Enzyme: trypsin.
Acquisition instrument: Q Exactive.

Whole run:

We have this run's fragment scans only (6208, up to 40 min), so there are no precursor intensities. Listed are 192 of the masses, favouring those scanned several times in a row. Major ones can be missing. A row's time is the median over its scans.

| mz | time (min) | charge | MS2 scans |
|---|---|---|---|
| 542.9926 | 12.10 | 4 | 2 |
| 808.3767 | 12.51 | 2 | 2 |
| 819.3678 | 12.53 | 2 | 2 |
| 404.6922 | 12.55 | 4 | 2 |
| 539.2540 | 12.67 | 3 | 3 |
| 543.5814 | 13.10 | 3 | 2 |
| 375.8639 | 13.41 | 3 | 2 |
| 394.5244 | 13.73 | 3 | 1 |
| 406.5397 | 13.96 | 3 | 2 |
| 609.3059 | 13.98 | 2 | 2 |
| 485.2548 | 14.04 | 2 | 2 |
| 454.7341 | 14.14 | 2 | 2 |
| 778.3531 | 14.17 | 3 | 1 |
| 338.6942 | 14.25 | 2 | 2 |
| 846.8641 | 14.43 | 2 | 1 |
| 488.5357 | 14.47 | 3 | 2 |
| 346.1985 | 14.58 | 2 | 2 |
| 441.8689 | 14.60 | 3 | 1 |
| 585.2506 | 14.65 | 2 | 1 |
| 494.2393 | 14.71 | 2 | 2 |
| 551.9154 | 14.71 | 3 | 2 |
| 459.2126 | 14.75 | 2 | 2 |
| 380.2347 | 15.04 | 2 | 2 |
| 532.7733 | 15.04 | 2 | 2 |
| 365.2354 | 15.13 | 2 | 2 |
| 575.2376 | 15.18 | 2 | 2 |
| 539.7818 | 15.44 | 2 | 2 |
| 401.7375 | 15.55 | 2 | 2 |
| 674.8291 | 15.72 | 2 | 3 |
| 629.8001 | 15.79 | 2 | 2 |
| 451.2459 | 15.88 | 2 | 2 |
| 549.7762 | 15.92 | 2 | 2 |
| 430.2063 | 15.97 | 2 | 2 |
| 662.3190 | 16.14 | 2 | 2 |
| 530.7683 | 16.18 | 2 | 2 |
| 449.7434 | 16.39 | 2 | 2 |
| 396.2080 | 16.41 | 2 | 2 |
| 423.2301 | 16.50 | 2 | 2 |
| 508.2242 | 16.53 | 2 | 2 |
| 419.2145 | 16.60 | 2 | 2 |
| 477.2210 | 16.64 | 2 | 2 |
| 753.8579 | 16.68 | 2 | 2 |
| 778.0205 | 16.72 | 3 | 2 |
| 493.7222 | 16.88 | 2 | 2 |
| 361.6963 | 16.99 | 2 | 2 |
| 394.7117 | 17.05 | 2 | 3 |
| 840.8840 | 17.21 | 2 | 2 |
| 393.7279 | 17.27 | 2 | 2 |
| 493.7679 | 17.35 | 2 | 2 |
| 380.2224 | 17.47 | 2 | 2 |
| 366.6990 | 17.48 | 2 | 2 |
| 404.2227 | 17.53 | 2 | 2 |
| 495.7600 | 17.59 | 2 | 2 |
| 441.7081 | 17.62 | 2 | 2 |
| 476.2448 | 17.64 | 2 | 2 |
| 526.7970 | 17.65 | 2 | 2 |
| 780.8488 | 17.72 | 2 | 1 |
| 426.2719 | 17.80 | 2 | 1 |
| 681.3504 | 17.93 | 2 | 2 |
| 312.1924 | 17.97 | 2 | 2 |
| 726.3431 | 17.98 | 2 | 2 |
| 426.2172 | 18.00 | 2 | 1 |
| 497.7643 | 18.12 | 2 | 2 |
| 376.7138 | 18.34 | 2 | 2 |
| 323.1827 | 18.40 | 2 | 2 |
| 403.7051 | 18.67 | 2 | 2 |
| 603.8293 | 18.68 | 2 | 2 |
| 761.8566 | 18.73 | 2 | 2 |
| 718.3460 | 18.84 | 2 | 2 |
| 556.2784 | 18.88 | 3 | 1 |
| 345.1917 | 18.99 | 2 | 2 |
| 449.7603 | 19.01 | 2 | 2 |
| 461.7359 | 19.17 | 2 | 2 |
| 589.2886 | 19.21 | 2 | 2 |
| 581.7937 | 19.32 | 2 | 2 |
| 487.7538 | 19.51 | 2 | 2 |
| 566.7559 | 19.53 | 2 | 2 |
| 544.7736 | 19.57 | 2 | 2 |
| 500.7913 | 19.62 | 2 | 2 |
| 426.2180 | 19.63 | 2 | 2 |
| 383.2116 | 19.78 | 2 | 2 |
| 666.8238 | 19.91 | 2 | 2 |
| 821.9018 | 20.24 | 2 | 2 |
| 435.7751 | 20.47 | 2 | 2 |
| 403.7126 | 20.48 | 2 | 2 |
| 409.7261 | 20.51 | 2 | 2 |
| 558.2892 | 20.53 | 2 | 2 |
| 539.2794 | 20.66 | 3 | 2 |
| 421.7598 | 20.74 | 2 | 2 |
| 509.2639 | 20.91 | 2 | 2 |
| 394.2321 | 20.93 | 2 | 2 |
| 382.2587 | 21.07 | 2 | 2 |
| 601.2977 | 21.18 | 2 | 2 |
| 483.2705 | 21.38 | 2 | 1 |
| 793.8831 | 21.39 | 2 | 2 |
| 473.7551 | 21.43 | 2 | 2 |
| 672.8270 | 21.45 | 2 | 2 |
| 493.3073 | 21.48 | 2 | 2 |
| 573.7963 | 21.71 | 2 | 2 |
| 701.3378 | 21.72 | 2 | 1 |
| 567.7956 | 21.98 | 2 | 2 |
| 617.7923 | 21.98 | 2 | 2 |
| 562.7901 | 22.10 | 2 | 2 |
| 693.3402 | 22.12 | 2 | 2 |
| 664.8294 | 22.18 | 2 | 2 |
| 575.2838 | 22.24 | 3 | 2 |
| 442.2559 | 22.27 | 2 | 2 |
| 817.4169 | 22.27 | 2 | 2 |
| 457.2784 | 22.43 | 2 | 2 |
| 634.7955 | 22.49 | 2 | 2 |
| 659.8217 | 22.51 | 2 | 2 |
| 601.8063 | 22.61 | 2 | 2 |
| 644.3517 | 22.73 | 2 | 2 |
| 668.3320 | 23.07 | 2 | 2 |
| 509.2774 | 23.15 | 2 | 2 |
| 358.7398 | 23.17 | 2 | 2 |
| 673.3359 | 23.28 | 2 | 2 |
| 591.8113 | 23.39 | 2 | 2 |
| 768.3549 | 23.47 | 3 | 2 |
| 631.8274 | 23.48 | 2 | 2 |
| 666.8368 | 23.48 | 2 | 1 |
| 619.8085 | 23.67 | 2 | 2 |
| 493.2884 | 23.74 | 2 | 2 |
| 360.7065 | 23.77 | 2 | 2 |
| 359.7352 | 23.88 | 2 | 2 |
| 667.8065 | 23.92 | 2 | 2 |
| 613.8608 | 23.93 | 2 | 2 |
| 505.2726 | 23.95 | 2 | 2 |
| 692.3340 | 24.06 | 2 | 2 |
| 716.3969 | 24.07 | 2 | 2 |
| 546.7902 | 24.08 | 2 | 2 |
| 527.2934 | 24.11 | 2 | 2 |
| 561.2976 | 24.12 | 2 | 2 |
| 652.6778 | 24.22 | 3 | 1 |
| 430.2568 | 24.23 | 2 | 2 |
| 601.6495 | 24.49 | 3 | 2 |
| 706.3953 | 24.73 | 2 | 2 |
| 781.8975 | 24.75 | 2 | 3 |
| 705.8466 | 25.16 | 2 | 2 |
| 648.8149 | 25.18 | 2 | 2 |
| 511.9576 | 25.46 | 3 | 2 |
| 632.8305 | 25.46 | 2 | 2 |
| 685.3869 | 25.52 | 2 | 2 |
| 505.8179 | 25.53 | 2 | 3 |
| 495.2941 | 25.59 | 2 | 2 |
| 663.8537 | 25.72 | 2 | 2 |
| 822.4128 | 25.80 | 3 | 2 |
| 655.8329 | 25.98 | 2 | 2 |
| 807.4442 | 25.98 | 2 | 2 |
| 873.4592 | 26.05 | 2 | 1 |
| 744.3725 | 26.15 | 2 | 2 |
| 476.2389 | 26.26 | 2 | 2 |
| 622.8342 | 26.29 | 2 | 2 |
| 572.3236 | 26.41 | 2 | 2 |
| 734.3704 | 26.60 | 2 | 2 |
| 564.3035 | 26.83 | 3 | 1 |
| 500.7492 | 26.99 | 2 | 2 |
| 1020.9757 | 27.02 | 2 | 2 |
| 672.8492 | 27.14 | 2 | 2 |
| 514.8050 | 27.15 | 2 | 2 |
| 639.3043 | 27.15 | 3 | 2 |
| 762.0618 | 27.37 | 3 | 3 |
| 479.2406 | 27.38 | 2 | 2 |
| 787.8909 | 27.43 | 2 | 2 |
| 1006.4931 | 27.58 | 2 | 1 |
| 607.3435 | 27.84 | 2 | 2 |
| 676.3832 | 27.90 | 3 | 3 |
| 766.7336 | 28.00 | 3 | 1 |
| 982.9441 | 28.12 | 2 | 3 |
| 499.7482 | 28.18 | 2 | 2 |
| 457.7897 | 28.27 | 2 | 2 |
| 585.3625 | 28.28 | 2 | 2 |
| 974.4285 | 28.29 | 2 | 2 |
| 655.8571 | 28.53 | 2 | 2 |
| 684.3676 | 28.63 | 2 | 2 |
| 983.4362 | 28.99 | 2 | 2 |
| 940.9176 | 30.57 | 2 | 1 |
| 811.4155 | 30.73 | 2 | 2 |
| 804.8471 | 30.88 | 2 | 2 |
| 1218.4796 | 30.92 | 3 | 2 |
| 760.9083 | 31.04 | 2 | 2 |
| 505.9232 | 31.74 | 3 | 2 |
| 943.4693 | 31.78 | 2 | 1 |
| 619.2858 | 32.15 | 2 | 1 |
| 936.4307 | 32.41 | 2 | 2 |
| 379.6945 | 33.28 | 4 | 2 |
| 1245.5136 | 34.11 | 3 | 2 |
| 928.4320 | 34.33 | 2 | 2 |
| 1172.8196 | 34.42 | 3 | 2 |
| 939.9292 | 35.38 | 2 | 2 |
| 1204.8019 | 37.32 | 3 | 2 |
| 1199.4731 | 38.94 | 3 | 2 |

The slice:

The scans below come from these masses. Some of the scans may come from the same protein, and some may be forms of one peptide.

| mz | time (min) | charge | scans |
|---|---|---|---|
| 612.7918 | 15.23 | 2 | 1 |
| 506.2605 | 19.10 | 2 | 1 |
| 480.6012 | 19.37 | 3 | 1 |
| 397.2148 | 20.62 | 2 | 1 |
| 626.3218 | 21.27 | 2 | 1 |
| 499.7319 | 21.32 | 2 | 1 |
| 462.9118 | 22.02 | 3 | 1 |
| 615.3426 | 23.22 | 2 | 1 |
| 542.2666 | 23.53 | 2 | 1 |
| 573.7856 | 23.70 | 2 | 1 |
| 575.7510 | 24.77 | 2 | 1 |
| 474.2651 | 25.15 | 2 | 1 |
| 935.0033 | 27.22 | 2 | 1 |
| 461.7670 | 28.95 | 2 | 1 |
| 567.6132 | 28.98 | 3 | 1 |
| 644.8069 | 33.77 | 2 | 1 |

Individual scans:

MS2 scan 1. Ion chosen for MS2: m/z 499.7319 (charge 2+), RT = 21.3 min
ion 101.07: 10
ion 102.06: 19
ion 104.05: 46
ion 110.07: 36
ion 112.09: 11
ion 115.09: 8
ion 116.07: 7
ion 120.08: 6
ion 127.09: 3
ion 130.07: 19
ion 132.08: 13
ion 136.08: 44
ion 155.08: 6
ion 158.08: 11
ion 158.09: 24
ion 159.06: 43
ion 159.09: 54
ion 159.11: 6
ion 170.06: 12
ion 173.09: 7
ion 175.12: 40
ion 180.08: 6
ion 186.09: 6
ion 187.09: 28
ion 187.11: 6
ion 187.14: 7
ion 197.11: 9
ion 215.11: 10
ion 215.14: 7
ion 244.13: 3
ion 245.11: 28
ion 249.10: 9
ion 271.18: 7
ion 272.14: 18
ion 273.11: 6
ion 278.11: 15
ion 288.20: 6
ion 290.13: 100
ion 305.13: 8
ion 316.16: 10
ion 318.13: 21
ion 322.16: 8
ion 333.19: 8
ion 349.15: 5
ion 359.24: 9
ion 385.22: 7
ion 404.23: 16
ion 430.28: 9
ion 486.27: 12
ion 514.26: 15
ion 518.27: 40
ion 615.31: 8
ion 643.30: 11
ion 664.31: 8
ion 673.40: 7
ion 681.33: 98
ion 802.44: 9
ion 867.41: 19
Putative peptide: MWYNATGR - confident, 99%
Fragment matches: 175.12 -> y1 | 333.19 -> y3 | 404.23 -> y4 | 518.27 -> y5 | 681.33 -> y6 | 867.41 -> y7 | 318.13 -> b2 | 158.09 -> y1-17 | 215.11 -> y2-17 | 316.16 -> y3-17 | 664.31 -> y6-17 | 290.13 -> a2 | 155.08 -> AT-18 internal | 173.09 -> AT internal | 186.09 -> NA internal | 278.11 -> YN internal | 349.15 -> YNA internal | 104.05 -> imm M | 112.09 -> imm R-17 | 136.08 -> imm Y | 159.09 -> imm W

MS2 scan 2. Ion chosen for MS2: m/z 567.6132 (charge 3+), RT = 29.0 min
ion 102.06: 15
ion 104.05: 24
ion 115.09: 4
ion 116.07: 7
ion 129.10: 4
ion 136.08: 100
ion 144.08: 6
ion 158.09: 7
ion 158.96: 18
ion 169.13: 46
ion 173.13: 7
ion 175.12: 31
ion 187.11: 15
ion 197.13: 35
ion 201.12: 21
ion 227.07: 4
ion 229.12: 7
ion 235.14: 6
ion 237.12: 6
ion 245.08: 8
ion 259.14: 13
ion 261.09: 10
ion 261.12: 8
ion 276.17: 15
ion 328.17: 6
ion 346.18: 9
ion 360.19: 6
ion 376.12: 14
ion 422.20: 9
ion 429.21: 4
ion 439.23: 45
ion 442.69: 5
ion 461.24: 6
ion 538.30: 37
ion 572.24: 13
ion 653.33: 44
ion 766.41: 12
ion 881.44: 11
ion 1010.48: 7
Putative peptide: LSYPVMEDLDVYTR - confident, 99%
Fragment matches: 175.12 -> y1 | 276.17 -> y2 | 439.23 -> y3 | 538.30 -> y4 | 653.33 -> y5 | 766.41 -> y6 | 881.44 -> y7 | 1010.48 -> y8 | 201.12 -> b2 | 461.24 -> b4 | 158.09 -> y1-17 | 259.14 -> y2-17 | 422.20 -> y3-17 | 346.18 -> b3-18 | 173.13 -> a2 | 169.13 -> PV-28 internal | 197.13 -> PV internal | 227.07 -> ED-18 internal | 229.12 -> DL internal | 245.08 -> ED internal | 261.09 -> ME internal | 261.12 -> YP internal | 328.17 -> PVM internal | 360.19 -> YPV internal | 376.12 -> MED internal | 572.24 -> PVMED internal | 102.06 -> imm E | 104.05 -> imm M | 136.08 -> imm Y

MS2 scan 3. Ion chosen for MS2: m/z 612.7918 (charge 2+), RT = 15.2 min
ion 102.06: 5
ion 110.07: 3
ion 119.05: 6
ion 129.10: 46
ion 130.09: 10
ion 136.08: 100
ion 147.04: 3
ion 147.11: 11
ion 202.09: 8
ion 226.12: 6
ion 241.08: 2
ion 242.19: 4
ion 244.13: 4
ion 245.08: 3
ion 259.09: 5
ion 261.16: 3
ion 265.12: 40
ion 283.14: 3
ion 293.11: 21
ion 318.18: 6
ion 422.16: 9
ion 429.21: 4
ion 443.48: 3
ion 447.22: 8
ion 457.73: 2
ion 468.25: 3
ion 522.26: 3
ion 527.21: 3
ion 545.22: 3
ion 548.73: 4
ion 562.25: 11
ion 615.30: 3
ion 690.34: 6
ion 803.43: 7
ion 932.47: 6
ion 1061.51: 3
Putative peptide: YEELKDEGNK - confident, 99%
Fragment matches: 147.11 -> y1 | 261.16 -> y2 | 318.18 -> y3 | 447.22 -> y4 | 562.25 -> y5 | 690.34 -> y6 | 803.43 -> y7 | 932.47 -> y8 | 1061.51 -> y9 | 293.11 -> b2 | 422.16 -> b3 | 129.10 -> y1-18 | 130.09 -> y1-17 | 244.13 -> y2-17 | 429.21 -> y4-18 | 545.22 -> y5-17 | 457.73 -> y8-18(2+) | 522.26 -> y9-18(2+) | 265.12 -> a2 | 241.08 -> EE-18 internal | 242.19 -> LK internal | 245.08 -> DE internal | 259.09 -> EE internal | 102.06 -> imm E | 136.08 -> imm Y

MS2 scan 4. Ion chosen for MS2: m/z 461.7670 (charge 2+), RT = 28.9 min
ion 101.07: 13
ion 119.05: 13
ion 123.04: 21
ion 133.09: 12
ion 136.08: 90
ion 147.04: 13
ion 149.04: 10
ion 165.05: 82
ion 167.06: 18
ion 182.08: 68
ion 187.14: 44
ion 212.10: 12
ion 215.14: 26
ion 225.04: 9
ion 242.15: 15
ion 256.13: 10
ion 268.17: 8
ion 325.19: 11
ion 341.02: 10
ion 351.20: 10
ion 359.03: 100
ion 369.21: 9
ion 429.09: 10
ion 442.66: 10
Putative peptide: ITSNLIVY - unlikely, 25%
Fragment matches: 182.08 -> y1 | 215.14 -> b2 | 187.14 -> a2 | 136.08 -> imm Y

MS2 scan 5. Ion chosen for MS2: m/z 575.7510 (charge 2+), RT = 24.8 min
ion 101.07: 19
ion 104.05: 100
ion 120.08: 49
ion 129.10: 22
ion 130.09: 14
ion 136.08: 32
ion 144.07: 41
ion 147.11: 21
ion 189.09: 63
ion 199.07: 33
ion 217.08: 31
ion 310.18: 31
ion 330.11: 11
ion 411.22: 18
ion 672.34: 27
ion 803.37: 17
Putative peptide: DTMMGGFTYK - confident, 99%
Fragment matches: 147.11 -> y1 | 310.18 -> y2 | 411.22 -> y3 | 672.34 -> y6 | 803.37 -> y7 | 217.08 -> b2 | 129.10 -> y1-18 | 130.09 -> y1-17 | 199.07 -> b2-18 | 330.11 -> b3-18 | 189.09 -> a2 | 104.05 -> imm M | 120.08 -> imm F | 136.08 -> imm Y

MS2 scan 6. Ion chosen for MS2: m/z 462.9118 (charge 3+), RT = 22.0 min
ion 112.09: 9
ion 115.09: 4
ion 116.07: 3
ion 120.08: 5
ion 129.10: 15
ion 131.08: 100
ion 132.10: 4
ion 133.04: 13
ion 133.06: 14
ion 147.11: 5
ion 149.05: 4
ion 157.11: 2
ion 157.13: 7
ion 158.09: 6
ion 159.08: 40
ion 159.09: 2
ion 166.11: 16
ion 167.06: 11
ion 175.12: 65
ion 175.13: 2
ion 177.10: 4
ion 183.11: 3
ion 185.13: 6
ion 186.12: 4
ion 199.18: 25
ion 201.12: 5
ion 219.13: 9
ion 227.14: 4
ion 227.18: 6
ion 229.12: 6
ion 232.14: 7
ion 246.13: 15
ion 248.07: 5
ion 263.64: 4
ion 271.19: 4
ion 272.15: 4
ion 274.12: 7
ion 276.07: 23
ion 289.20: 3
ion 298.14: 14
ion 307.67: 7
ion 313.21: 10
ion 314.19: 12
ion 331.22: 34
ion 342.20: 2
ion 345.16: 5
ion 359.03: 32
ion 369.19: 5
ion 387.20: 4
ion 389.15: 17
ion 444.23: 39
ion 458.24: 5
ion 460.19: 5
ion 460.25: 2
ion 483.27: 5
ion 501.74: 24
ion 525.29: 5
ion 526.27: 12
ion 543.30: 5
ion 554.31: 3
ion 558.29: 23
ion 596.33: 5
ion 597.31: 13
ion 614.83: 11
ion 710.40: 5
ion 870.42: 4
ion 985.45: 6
Putative peptide: SALIDC(+57.02)LAPDRR - confident, 99%
Fragment matches: 175.12 -> y1 | 331.22 -> y2 | 166.11 -> y2(2+) | 543.30 -> y4 | 272.15 -> y4(2+) | 307.67 -> y5(2+) | 444.23 -> y7(2+) | 501.74 -> y8(2+) | 558.29 -> y9(2+) | 614.83 -> y10(2+) | 159.08 -> b2 | 157.11 -> y1-18 | 158.09 -> y1-17 | 313.21 -> y2-18 | 314.19 -> y2-17 | 525.29 -> y4-18 | 526.27 -> y4-17 | 263.64 -> y4-17(2+) | 596.33 -> y5-18 | 597.31 -> y5-17 | 710.40 -> y6-17 | 870.42 -> y7-17 | 985.45 -> y8-17 | 131.08 -> a2 | 157.13 -> AL-28 internal | 185.13 -> AL internal | 199.18 -> LI-28 internal | 201.12 -> ID-28 internal | 227.18 -> LI internal | 229.12 -> ID internal | 246.13 -> C(+57.02)L-28 internal | 248.07 -> DC(+57.02)-28 internal | 274.12 -> C(+57.02)L internal | 276.07 -> DC(+57.02) internal | 342.20 -> LID internal | 345.16 -> C(+57.02)LA internal | 369.19 -> PDR internal | 389.15 -> IDC(+57.02) internal | 460.19 -> DC(+57.02)LA internal | 112.09 -> imm R-17 | 133.04 -> imm C(cam)

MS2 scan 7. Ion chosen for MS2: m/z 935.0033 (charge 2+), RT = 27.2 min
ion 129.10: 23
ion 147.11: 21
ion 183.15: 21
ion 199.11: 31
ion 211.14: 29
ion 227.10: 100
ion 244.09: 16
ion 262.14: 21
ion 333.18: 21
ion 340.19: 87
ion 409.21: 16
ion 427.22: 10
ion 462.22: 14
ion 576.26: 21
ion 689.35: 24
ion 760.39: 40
Putative peptide: IPELSQQTLVALNEADK - confident, 98%
Fragment matches: 147.11 -> y1 | 262.14 -> y2 | 333.18 -> y3 | 462.22 -> y4 | 576.26 -> y5 | 689.35 -> y6 | 760.39 -> y7 | 211.14 -> b2 | 340.19 -> b3 | 129.10 -> y1-18 | 183.15 -> a2 | 199.11 -> PE-28 internal | 227.10 -> PE internal | 244.09 -> NE internal | 427.22 -> PELS internal

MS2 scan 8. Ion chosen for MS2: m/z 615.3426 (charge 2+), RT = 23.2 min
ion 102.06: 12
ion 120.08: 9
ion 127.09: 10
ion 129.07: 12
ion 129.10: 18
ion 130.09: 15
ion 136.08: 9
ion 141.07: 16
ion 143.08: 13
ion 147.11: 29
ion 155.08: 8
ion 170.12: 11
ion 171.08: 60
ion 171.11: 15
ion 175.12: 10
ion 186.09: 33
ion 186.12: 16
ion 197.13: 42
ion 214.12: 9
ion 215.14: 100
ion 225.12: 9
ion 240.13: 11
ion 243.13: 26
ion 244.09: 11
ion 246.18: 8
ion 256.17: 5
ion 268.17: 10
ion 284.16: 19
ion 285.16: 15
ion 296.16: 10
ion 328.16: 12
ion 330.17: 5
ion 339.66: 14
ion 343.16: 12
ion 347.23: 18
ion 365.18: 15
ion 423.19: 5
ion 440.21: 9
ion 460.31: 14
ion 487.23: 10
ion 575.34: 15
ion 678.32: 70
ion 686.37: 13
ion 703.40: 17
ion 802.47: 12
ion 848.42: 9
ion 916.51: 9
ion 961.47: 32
Putative peptide: ELANVQDLTVK - confident, 99%
Fragment matches: 147.11 -> y1 | 246.18 -> y2 | 347.23 -> y3 | 460.31 -> y4 | 575.34 -> y5 | 703.40 -> y6 | 802.47 -> y7 | 916.51 -> y8 | 243.13 -> b2 | 129.10 -> y1-18 | 130.09 -> y1-17 | 686.37 -> y6-17 | 225.12 -> b2-18 | 296.16 -> b3-18 | 102.06 -> a1 | 215.14 -> a2 | 285.16 -> ANV internal | 330.17 -> DLT internal | 343.16 -> VQD internal

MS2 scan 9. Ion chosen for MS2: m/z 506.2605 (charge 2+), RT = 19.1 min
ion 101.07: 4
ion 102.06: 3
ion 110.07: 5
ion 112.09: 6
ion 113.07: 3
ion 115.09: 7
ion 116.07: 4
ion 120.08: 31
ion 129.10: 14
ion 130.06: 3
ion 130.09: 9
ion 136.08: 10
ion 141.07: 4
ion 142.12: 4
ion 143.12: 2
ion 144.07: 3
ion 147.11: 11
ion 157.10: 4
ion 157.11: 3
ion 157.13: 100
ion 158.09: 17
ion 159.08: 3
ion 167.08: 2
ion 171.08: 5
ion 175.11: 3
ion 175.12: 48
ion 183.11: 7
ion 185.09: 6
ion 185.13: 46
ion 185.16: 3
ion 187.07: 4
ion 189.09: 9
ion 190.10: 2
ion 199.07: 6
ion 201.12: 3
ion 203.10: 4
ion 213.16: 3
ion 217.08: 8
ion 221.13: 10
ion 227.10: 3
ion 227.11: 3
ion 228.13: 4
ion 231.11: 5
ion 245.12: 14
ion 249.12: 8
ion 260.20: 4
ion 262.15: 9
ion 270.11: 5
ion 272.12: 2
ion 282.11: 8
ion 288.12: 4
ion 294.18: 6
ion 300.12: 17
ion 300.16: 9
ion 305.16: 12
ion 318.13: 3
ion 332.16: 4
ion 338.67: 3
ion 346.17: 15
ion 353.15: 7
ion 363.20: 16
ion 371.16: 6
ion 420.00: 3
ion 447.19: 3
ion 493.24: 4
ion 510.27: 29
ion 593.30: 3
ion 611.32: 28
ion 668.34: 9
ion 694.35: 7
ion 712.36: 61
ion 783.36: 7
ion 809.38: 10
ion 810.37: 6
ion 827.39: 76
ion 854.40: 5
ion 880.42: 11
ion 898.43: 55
Putative peptide: IADTTFTSR - confident, 99%
Fragment matches: 175.12 -> y1 | 262.15 -> y2 | 363.20 -> y3 | 510.27 -> y4 | 611.32 -> y5 | 712.36 -> y6 | 827.39 -> y7 | 898.43 -> y8 | 185.13 -> b2 | 300.16 -> b3 | 157.11 -> y1-18 | 158.09 -> y1-17 | 245.12 -> y2-17 | 346.17 -> y3-17 | 493.24 -> y4-17 | 593.30 -> y5-18 | 694.35 -> y6-18 | 809.38 -> y7-18 | 810.37 -> y7-17 | 880.42 -> y8-18 | 157.13 -> a2 | 159.08 -> AD-28 internal | 171.08 -> TS-18 internal | 175.11 -> TT-28 internal | 185.09 -> TT-18 internal | 187.07 -> AD internal | 189.09 -> TS internal | 199.07 -> DT-18 internal | 203.10 -> TT internal | 217.08 -> DT internal | 221.13 -> TF-28 internal | 231.11 -> TF-18 internal | 249.12 -> TF internal | 270.11 -> ADT-18 internal | 288.12 -> ADT internal | 300.12 -> DTT-18 internal | 318.13 -> DTT internal | 112.09 -> imm R-17 | 120.08 -> imm F

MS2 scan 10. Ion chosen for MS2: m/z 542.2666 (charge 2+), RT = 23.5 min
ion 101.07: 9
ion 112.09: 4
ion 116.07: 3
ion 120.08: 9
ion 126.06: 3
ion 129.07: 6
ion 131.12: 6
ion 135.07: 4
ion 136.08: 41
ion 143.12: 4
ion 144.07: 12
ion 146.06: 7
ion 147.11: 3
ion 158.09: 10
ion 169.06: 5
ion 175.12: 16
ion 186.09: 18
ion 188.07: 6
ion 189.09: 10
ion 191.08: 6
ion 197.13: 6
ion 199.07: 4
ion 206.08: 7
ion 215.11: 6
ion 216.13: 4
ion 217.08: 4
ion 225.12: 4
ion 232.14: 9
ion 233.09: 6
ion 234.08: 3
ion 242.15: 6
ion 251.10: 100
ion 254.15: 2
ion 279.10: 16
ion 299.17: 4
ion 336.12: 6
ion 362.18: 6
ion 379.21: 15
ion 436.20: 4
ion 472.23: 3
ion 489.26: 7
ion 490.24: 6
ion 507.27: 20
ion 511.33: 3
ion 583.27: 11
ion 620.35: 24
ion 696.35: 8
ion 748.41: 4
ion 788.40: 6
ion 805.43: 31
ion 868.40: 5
Putative peptide: DYGQIQFGR - confident, 99%
Fragment matches: 175.12 -> y1 | 232.14 -> y2 | 379.21 -> y3 | 507.27 -> y4 | 620.35 -> y5 | 748.41 -> y6 | 805.43 -> y7 | 279.10 -> b2 | 336.12 -> b3 | 158.09 -> y1-17 | 215.11 -> y2-17 | 362.18 -> y3-17 | 489.26 -> y4-18 | 490.24 -> y4-17 | 788.40 -> y7-17 | 251.10 -> a2 | 186.09 -> GQ internal | 242.15 -> QI internal | 299.17 -> GQI internal | 101.07 -> imm Q | 112.09 -> imm R-17 | 120.08 -> imm F | 136.08 -> imm Y

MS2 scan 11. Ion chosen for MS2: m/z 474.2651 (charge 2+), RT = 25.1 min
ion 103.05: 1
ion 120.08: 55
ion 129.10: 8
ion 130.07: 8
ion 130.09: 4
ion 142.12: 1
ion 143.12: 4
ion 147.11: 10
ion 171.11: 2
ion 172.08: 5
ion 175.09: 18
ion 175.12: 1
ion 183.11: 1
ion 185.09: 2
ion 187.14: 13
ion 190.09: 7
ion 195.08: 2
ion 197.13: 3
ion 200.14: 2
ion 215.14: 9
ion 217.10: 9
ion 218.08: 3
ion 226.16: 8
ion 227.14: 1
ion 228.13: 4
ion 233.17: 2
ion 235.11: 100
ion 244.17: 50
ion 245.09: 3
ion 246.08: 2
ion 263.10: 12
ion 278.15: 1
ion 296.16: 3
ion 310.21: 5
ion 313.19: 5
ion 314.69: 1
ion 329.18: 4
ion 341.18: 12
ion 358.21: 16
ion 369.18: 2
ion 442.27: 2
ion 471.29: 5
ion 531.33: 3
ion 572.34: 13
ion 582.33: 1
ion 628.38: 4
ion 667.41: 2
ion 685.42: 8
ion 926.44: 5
Putative peptide: DFLTINPK - confident, 99%
Fragment matches: 147.11 -> y1 | 244.17 -> y2 | 358.21 -> y3 | 471.29 -> y4 | 572.34 -> y5 | 685.42 -> y6 | 263.10 -> b2 | 129.10 -> y1-18 | 130.09 -> y1-17 | 226.16 -> y2-18 | 227.14 -> y2-17 | 341.18 -> y3-17 | 667.41 -> y6-18 | 245.09 -> b2-18 | 235.11 -> a2 | 187.14 -> LT-28 internal | 197.13 -> LT-18 internal | 200.14 -> IN-28 internal | 215.14 -> LT internal | 228.13 -> IN internal | 329.18 -> TIN internal | 442.27 -> LTIN internal | 120.08 -> imm F

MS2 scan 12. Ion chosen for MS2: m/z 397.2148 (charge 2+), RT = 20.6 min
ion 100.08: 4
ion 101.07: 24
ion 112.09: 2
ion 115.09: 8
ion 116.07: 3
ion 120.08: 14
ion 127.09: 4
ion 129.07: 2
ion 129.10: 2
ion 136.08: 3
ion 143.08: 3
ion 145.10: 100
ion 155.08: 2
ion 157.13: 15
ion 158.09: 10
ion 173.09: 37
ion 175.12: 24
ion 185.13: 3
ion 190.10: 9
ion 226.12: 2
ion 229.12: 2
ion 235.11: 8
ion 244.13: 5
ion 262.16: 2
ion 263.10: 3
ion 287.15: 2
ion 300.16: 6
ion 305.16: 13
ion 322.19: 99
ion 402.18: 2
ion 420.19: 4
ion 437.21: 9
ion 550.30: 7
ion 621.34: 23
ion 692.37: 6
Putative peptide: TAAIDFR - confident, 99%
Fragment matches: 175.12 -> y1 | 322.19 -> y2 | 437.21 -> y3 | 550.30 -> y4 | 621.34 -> y5 | 692.37 -> y6 | 173.09 -> b2 | 244.13 -> b3 | 158.09 -> y1-17 | 305.16 -> y2-17 | 420.19 -> y3-17 | 155.08 -> b2-18 | 226.12 -> b3-18 | 145.10 -> a2 | 115.09 -> AA-28 internal | 143.08 -> AA internal | 157.13 -> AI-28 internal | 185.13 -> AI internal | 229.12 -> ID internal | 235.11 -> DF-28 internal | 263.10 -> DF internal | 300.16 -> AID internal | 112.09 -> imm R-17 | 120.08 -> imm F

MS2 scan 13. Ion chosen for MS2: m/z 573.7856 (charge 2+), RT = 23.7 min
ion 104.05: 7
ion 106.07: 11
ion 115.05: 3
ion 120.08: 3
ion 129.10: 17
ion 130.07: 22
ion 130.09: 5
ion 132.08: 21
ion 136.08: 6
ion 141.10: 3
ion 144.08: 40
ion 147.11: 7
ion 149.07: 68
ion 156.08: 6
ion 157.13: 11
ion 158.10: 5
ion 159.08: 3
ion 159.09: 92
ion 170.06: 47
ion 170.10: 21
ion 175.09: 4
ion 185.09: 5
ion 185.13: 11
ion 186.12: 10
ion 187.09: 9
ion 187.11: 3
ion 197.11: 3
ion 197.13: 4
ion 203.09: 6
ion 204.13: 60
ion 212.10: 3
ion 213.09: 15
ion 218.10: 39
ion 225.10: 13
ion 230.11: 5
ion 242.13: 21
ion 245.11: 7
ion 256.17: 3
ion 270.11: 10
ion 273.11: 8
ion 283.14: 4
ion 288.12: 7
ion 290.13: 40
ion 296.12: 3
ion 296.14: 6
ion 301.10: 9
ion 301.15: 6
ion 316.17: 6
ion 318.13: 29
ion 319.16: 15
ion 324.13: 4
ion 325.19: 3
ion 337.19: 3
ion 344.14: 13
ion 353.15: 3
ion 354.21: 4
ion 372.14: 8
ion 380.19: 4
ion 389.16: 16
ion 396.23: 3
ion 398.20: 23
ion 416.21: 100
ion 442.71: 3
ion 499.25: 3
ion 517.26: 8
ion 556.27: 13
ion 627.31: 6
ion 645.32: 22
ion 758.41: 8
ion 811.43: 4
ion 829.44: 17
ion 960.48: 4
Putative peptide: WMALAGTPDGK - confident, 99%
Fragment matches: 147.11 -> y1 | 204.13 -> y2 | 319.16 -> y3 | 416.21 -> y4 | 517.26 -> y5 | 645.32 -> y7 | 758.41 -> y8 | 829.44 -> y9 | 960.48 -> y10 | 318.13 -> b2 | 389.16 -> b3 | 129.10 -> y1-18 | 130.09 -> y1-17 | 186.12 -> y2-18 | 187.11 -> y2-17 | 301.15 -> y3-18 | 398.20 -> y4-18 | 499.25 -> y5-18 | 556.27 -> y6-18 | 627.31 -> y7-18 | 811.43 -> y9-18 | 290.13 -> a2 | 157.13 -> AL-28 internal | 159.08 -> GT internal | 175.09 -> MA-28 internal | 185.09 -> PD-28 internal | 185.13 -> AL internal | 203.09 -> MA internal | 212.10 -> AGT-18 internal | 213.09 -> PD internal | 230.11 -> AGT internal | 256.17 -> ALA internal | 270.11 -> PDG internal | 316.17 -> MAL internal | 104.05 -> imm M | 159.09 -> imm W

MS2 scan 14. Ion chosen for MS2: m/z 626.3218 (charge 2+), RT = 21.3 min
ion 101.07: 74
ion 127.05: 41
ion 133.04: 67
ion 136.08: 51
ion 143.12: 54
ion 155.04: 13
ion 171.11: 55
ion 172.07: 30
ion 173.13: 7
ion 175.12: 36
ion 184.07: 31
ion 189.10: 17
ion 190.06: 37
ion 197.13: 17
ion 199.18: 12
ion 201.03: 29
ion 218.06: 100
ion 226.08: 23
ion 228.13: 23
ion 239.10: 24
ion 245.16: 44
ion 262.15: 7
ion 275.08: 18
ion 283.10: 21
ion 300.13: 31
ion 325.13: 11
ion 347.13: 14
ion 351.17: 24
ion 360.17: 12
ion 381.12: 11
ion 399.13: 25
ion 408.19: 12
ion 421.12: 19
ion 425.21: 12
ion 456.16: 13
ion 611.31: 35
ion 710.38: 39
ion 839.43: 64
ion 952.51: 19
Putative peptide: GNQIEVSVYSR - confident, 99%
Fragment matches: 175.12 -> y1 | 262.15 -> y2 | 425.21 -> y3 | 611.31 -> y5 | 710.38 -> y6 | 839.43 -> y7 | 952.51 -> y8 | 172.07 -> b2 | 300.13 -> b3 | 408.19 -> y3-17 | 155.04 -> b2-17 | 283.10 -> b3-17 | 101.07 -> imm Q | 136.08 -> imm Y

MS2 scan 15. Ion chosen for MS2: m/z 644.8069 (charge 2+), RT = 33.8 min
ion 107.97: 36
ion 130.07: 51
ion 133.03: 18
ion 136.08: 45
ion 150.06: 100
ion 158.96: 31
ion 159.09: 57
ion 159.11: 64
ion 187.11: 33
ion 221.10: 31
Putative peptide: SVAQGYYWLAM - likely, 75%
Fragment matches: 150.06 -> y1 | 221.10 -> y2 | 187.11 -> b2 | 159.11 -> a2 | 136.08 -> imm Y | 159.09 -> imm W

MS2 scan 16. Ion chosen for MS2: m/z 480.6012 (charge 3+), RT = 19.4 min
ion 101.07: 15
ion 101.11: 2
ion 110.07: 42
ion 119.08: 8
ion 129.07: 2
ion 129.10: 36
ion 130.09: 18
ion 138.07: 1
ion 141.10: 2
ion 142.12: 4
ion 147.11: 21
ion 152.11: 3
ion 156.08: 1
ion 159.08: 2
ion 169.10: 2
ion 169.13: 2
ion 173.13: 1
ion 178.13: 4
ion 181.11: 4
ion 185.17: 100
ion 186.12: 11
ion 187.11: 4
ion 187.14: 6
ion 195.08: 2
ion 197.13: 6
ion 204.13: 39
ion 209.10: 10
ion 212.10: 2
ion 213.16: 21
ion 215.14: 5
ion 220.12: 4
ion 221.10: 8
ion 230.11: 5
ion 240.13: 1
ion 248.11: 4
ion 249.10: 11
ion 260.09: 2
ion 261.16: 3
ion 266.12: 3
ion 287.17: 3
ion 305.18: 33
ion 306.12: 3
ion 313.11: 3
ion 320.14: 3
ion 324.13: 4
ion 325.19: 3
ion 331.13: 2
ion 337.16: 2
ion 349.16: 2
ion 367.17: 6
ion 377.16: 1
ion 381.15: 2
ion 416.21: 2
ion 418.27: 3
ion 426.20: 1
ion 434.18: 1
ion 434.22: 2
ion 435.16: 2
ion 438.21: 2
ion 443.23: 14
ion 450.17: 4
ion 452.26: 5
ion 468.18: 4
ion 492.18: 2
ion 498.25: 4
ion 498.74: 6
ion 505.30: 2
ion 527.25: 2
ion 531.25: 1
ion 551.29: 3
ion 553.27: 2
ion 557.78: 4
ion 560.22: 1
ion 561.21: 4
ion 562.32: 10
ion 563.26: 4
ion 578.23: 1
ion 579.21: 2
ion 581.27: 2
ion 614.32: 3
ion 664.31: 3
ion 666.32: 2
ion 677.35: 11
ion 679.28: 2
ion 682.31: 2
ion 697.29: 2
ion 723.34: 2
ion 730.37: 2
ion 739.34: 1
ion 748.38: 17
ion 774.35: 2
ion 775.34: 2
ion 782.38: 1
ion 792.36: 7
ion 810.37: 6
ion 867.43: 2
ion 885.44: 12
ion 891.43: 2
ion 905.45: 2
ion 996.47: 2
Putative peptide: LVLTQHADGSITGK - confident, 99%
Fragment matches: 147.11 -> y1 | 204.13 -> y2 | 305.18 -> y3 | 418.27 -> y4 | 505.30 -> y5 | 562.32 -> y6 | 677.35 -> y7 | 748.38 -> y8 | 885.44 -> y9 | 443.23 -> y9(2+) | 557.78 -> y11(2+) | 614.32 -> y12(2+) | 213.16 -> b2 | 129.10 -> y1-18 | 130.09 -> y1-17 | 186.12 -> y2-18 | 187.11 -> y2-17 | 287.17 -> y3-18 | 730.37 -> y8-18 | 867.43 -> y9-18 | 434.22 -> y9-18(2+) | 996.47 -> y10-17 | 498.25 -> y10-18(2+) | 498.74 -> y10-17(2+) | 185.17 -> a2 | 159.08 -> TG internal | 181.11 -> HA-28 internal | 187.14 -> LT-28 internal | 197.13 -> LT-18 internal | 209.10 -> HA internal | 212.10 -> TQ-18 internal | 215.14 -> LT internal | 230.11 -> TQ internal | 260.09 -> DGS internal | 266.12 -> QH internal | 324.13 -> HAD internal | 331.13 -> ADGS internal | 337.16 -> QHA internal | 349.16 -> TQH-18 internal | 367.17 -> TQH internal | 381.15 -> HADG internal | 438.21 -> TQHA internal | 101.07 -> imm Q | 101.11 -> imm K | 110.07 -> imm H

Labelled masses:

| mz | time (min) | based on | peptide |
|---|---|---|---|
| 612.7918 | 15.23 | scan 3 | YEELKDEGNK |
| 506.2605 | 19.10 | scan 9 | IADTTFTSR |
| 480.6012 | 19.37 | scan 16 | LVLTQHADGSITGK |
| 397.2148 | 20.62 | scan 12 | TAAIDFR |
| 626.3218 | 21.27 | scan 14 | GNQIEVSVYSR |
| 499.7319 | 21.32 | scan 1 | MWYNATGR |
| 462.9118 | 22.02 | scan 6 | SALIDC(+57.02)LAPDRR |
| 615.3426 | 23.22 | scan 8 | ELANVQDLTVK |
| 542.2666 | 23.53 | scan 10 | DYGQIQFGR |
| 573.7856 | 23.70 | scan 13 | WMALAGTPDGK |
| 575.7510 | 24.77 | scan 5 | DTMMGGFTYK |
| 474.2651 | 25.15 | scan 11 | DFLTINPK |
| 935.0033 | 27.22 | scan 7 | IPELSQQTLVALNEADK |
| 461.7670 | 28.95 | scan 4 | ITSNLIVY (only a guess) |
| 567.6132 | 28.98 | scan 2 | LSYPVMEDLDVYTR |
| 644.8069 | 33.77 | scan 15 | SVAQGYYWLAM (uncertain) |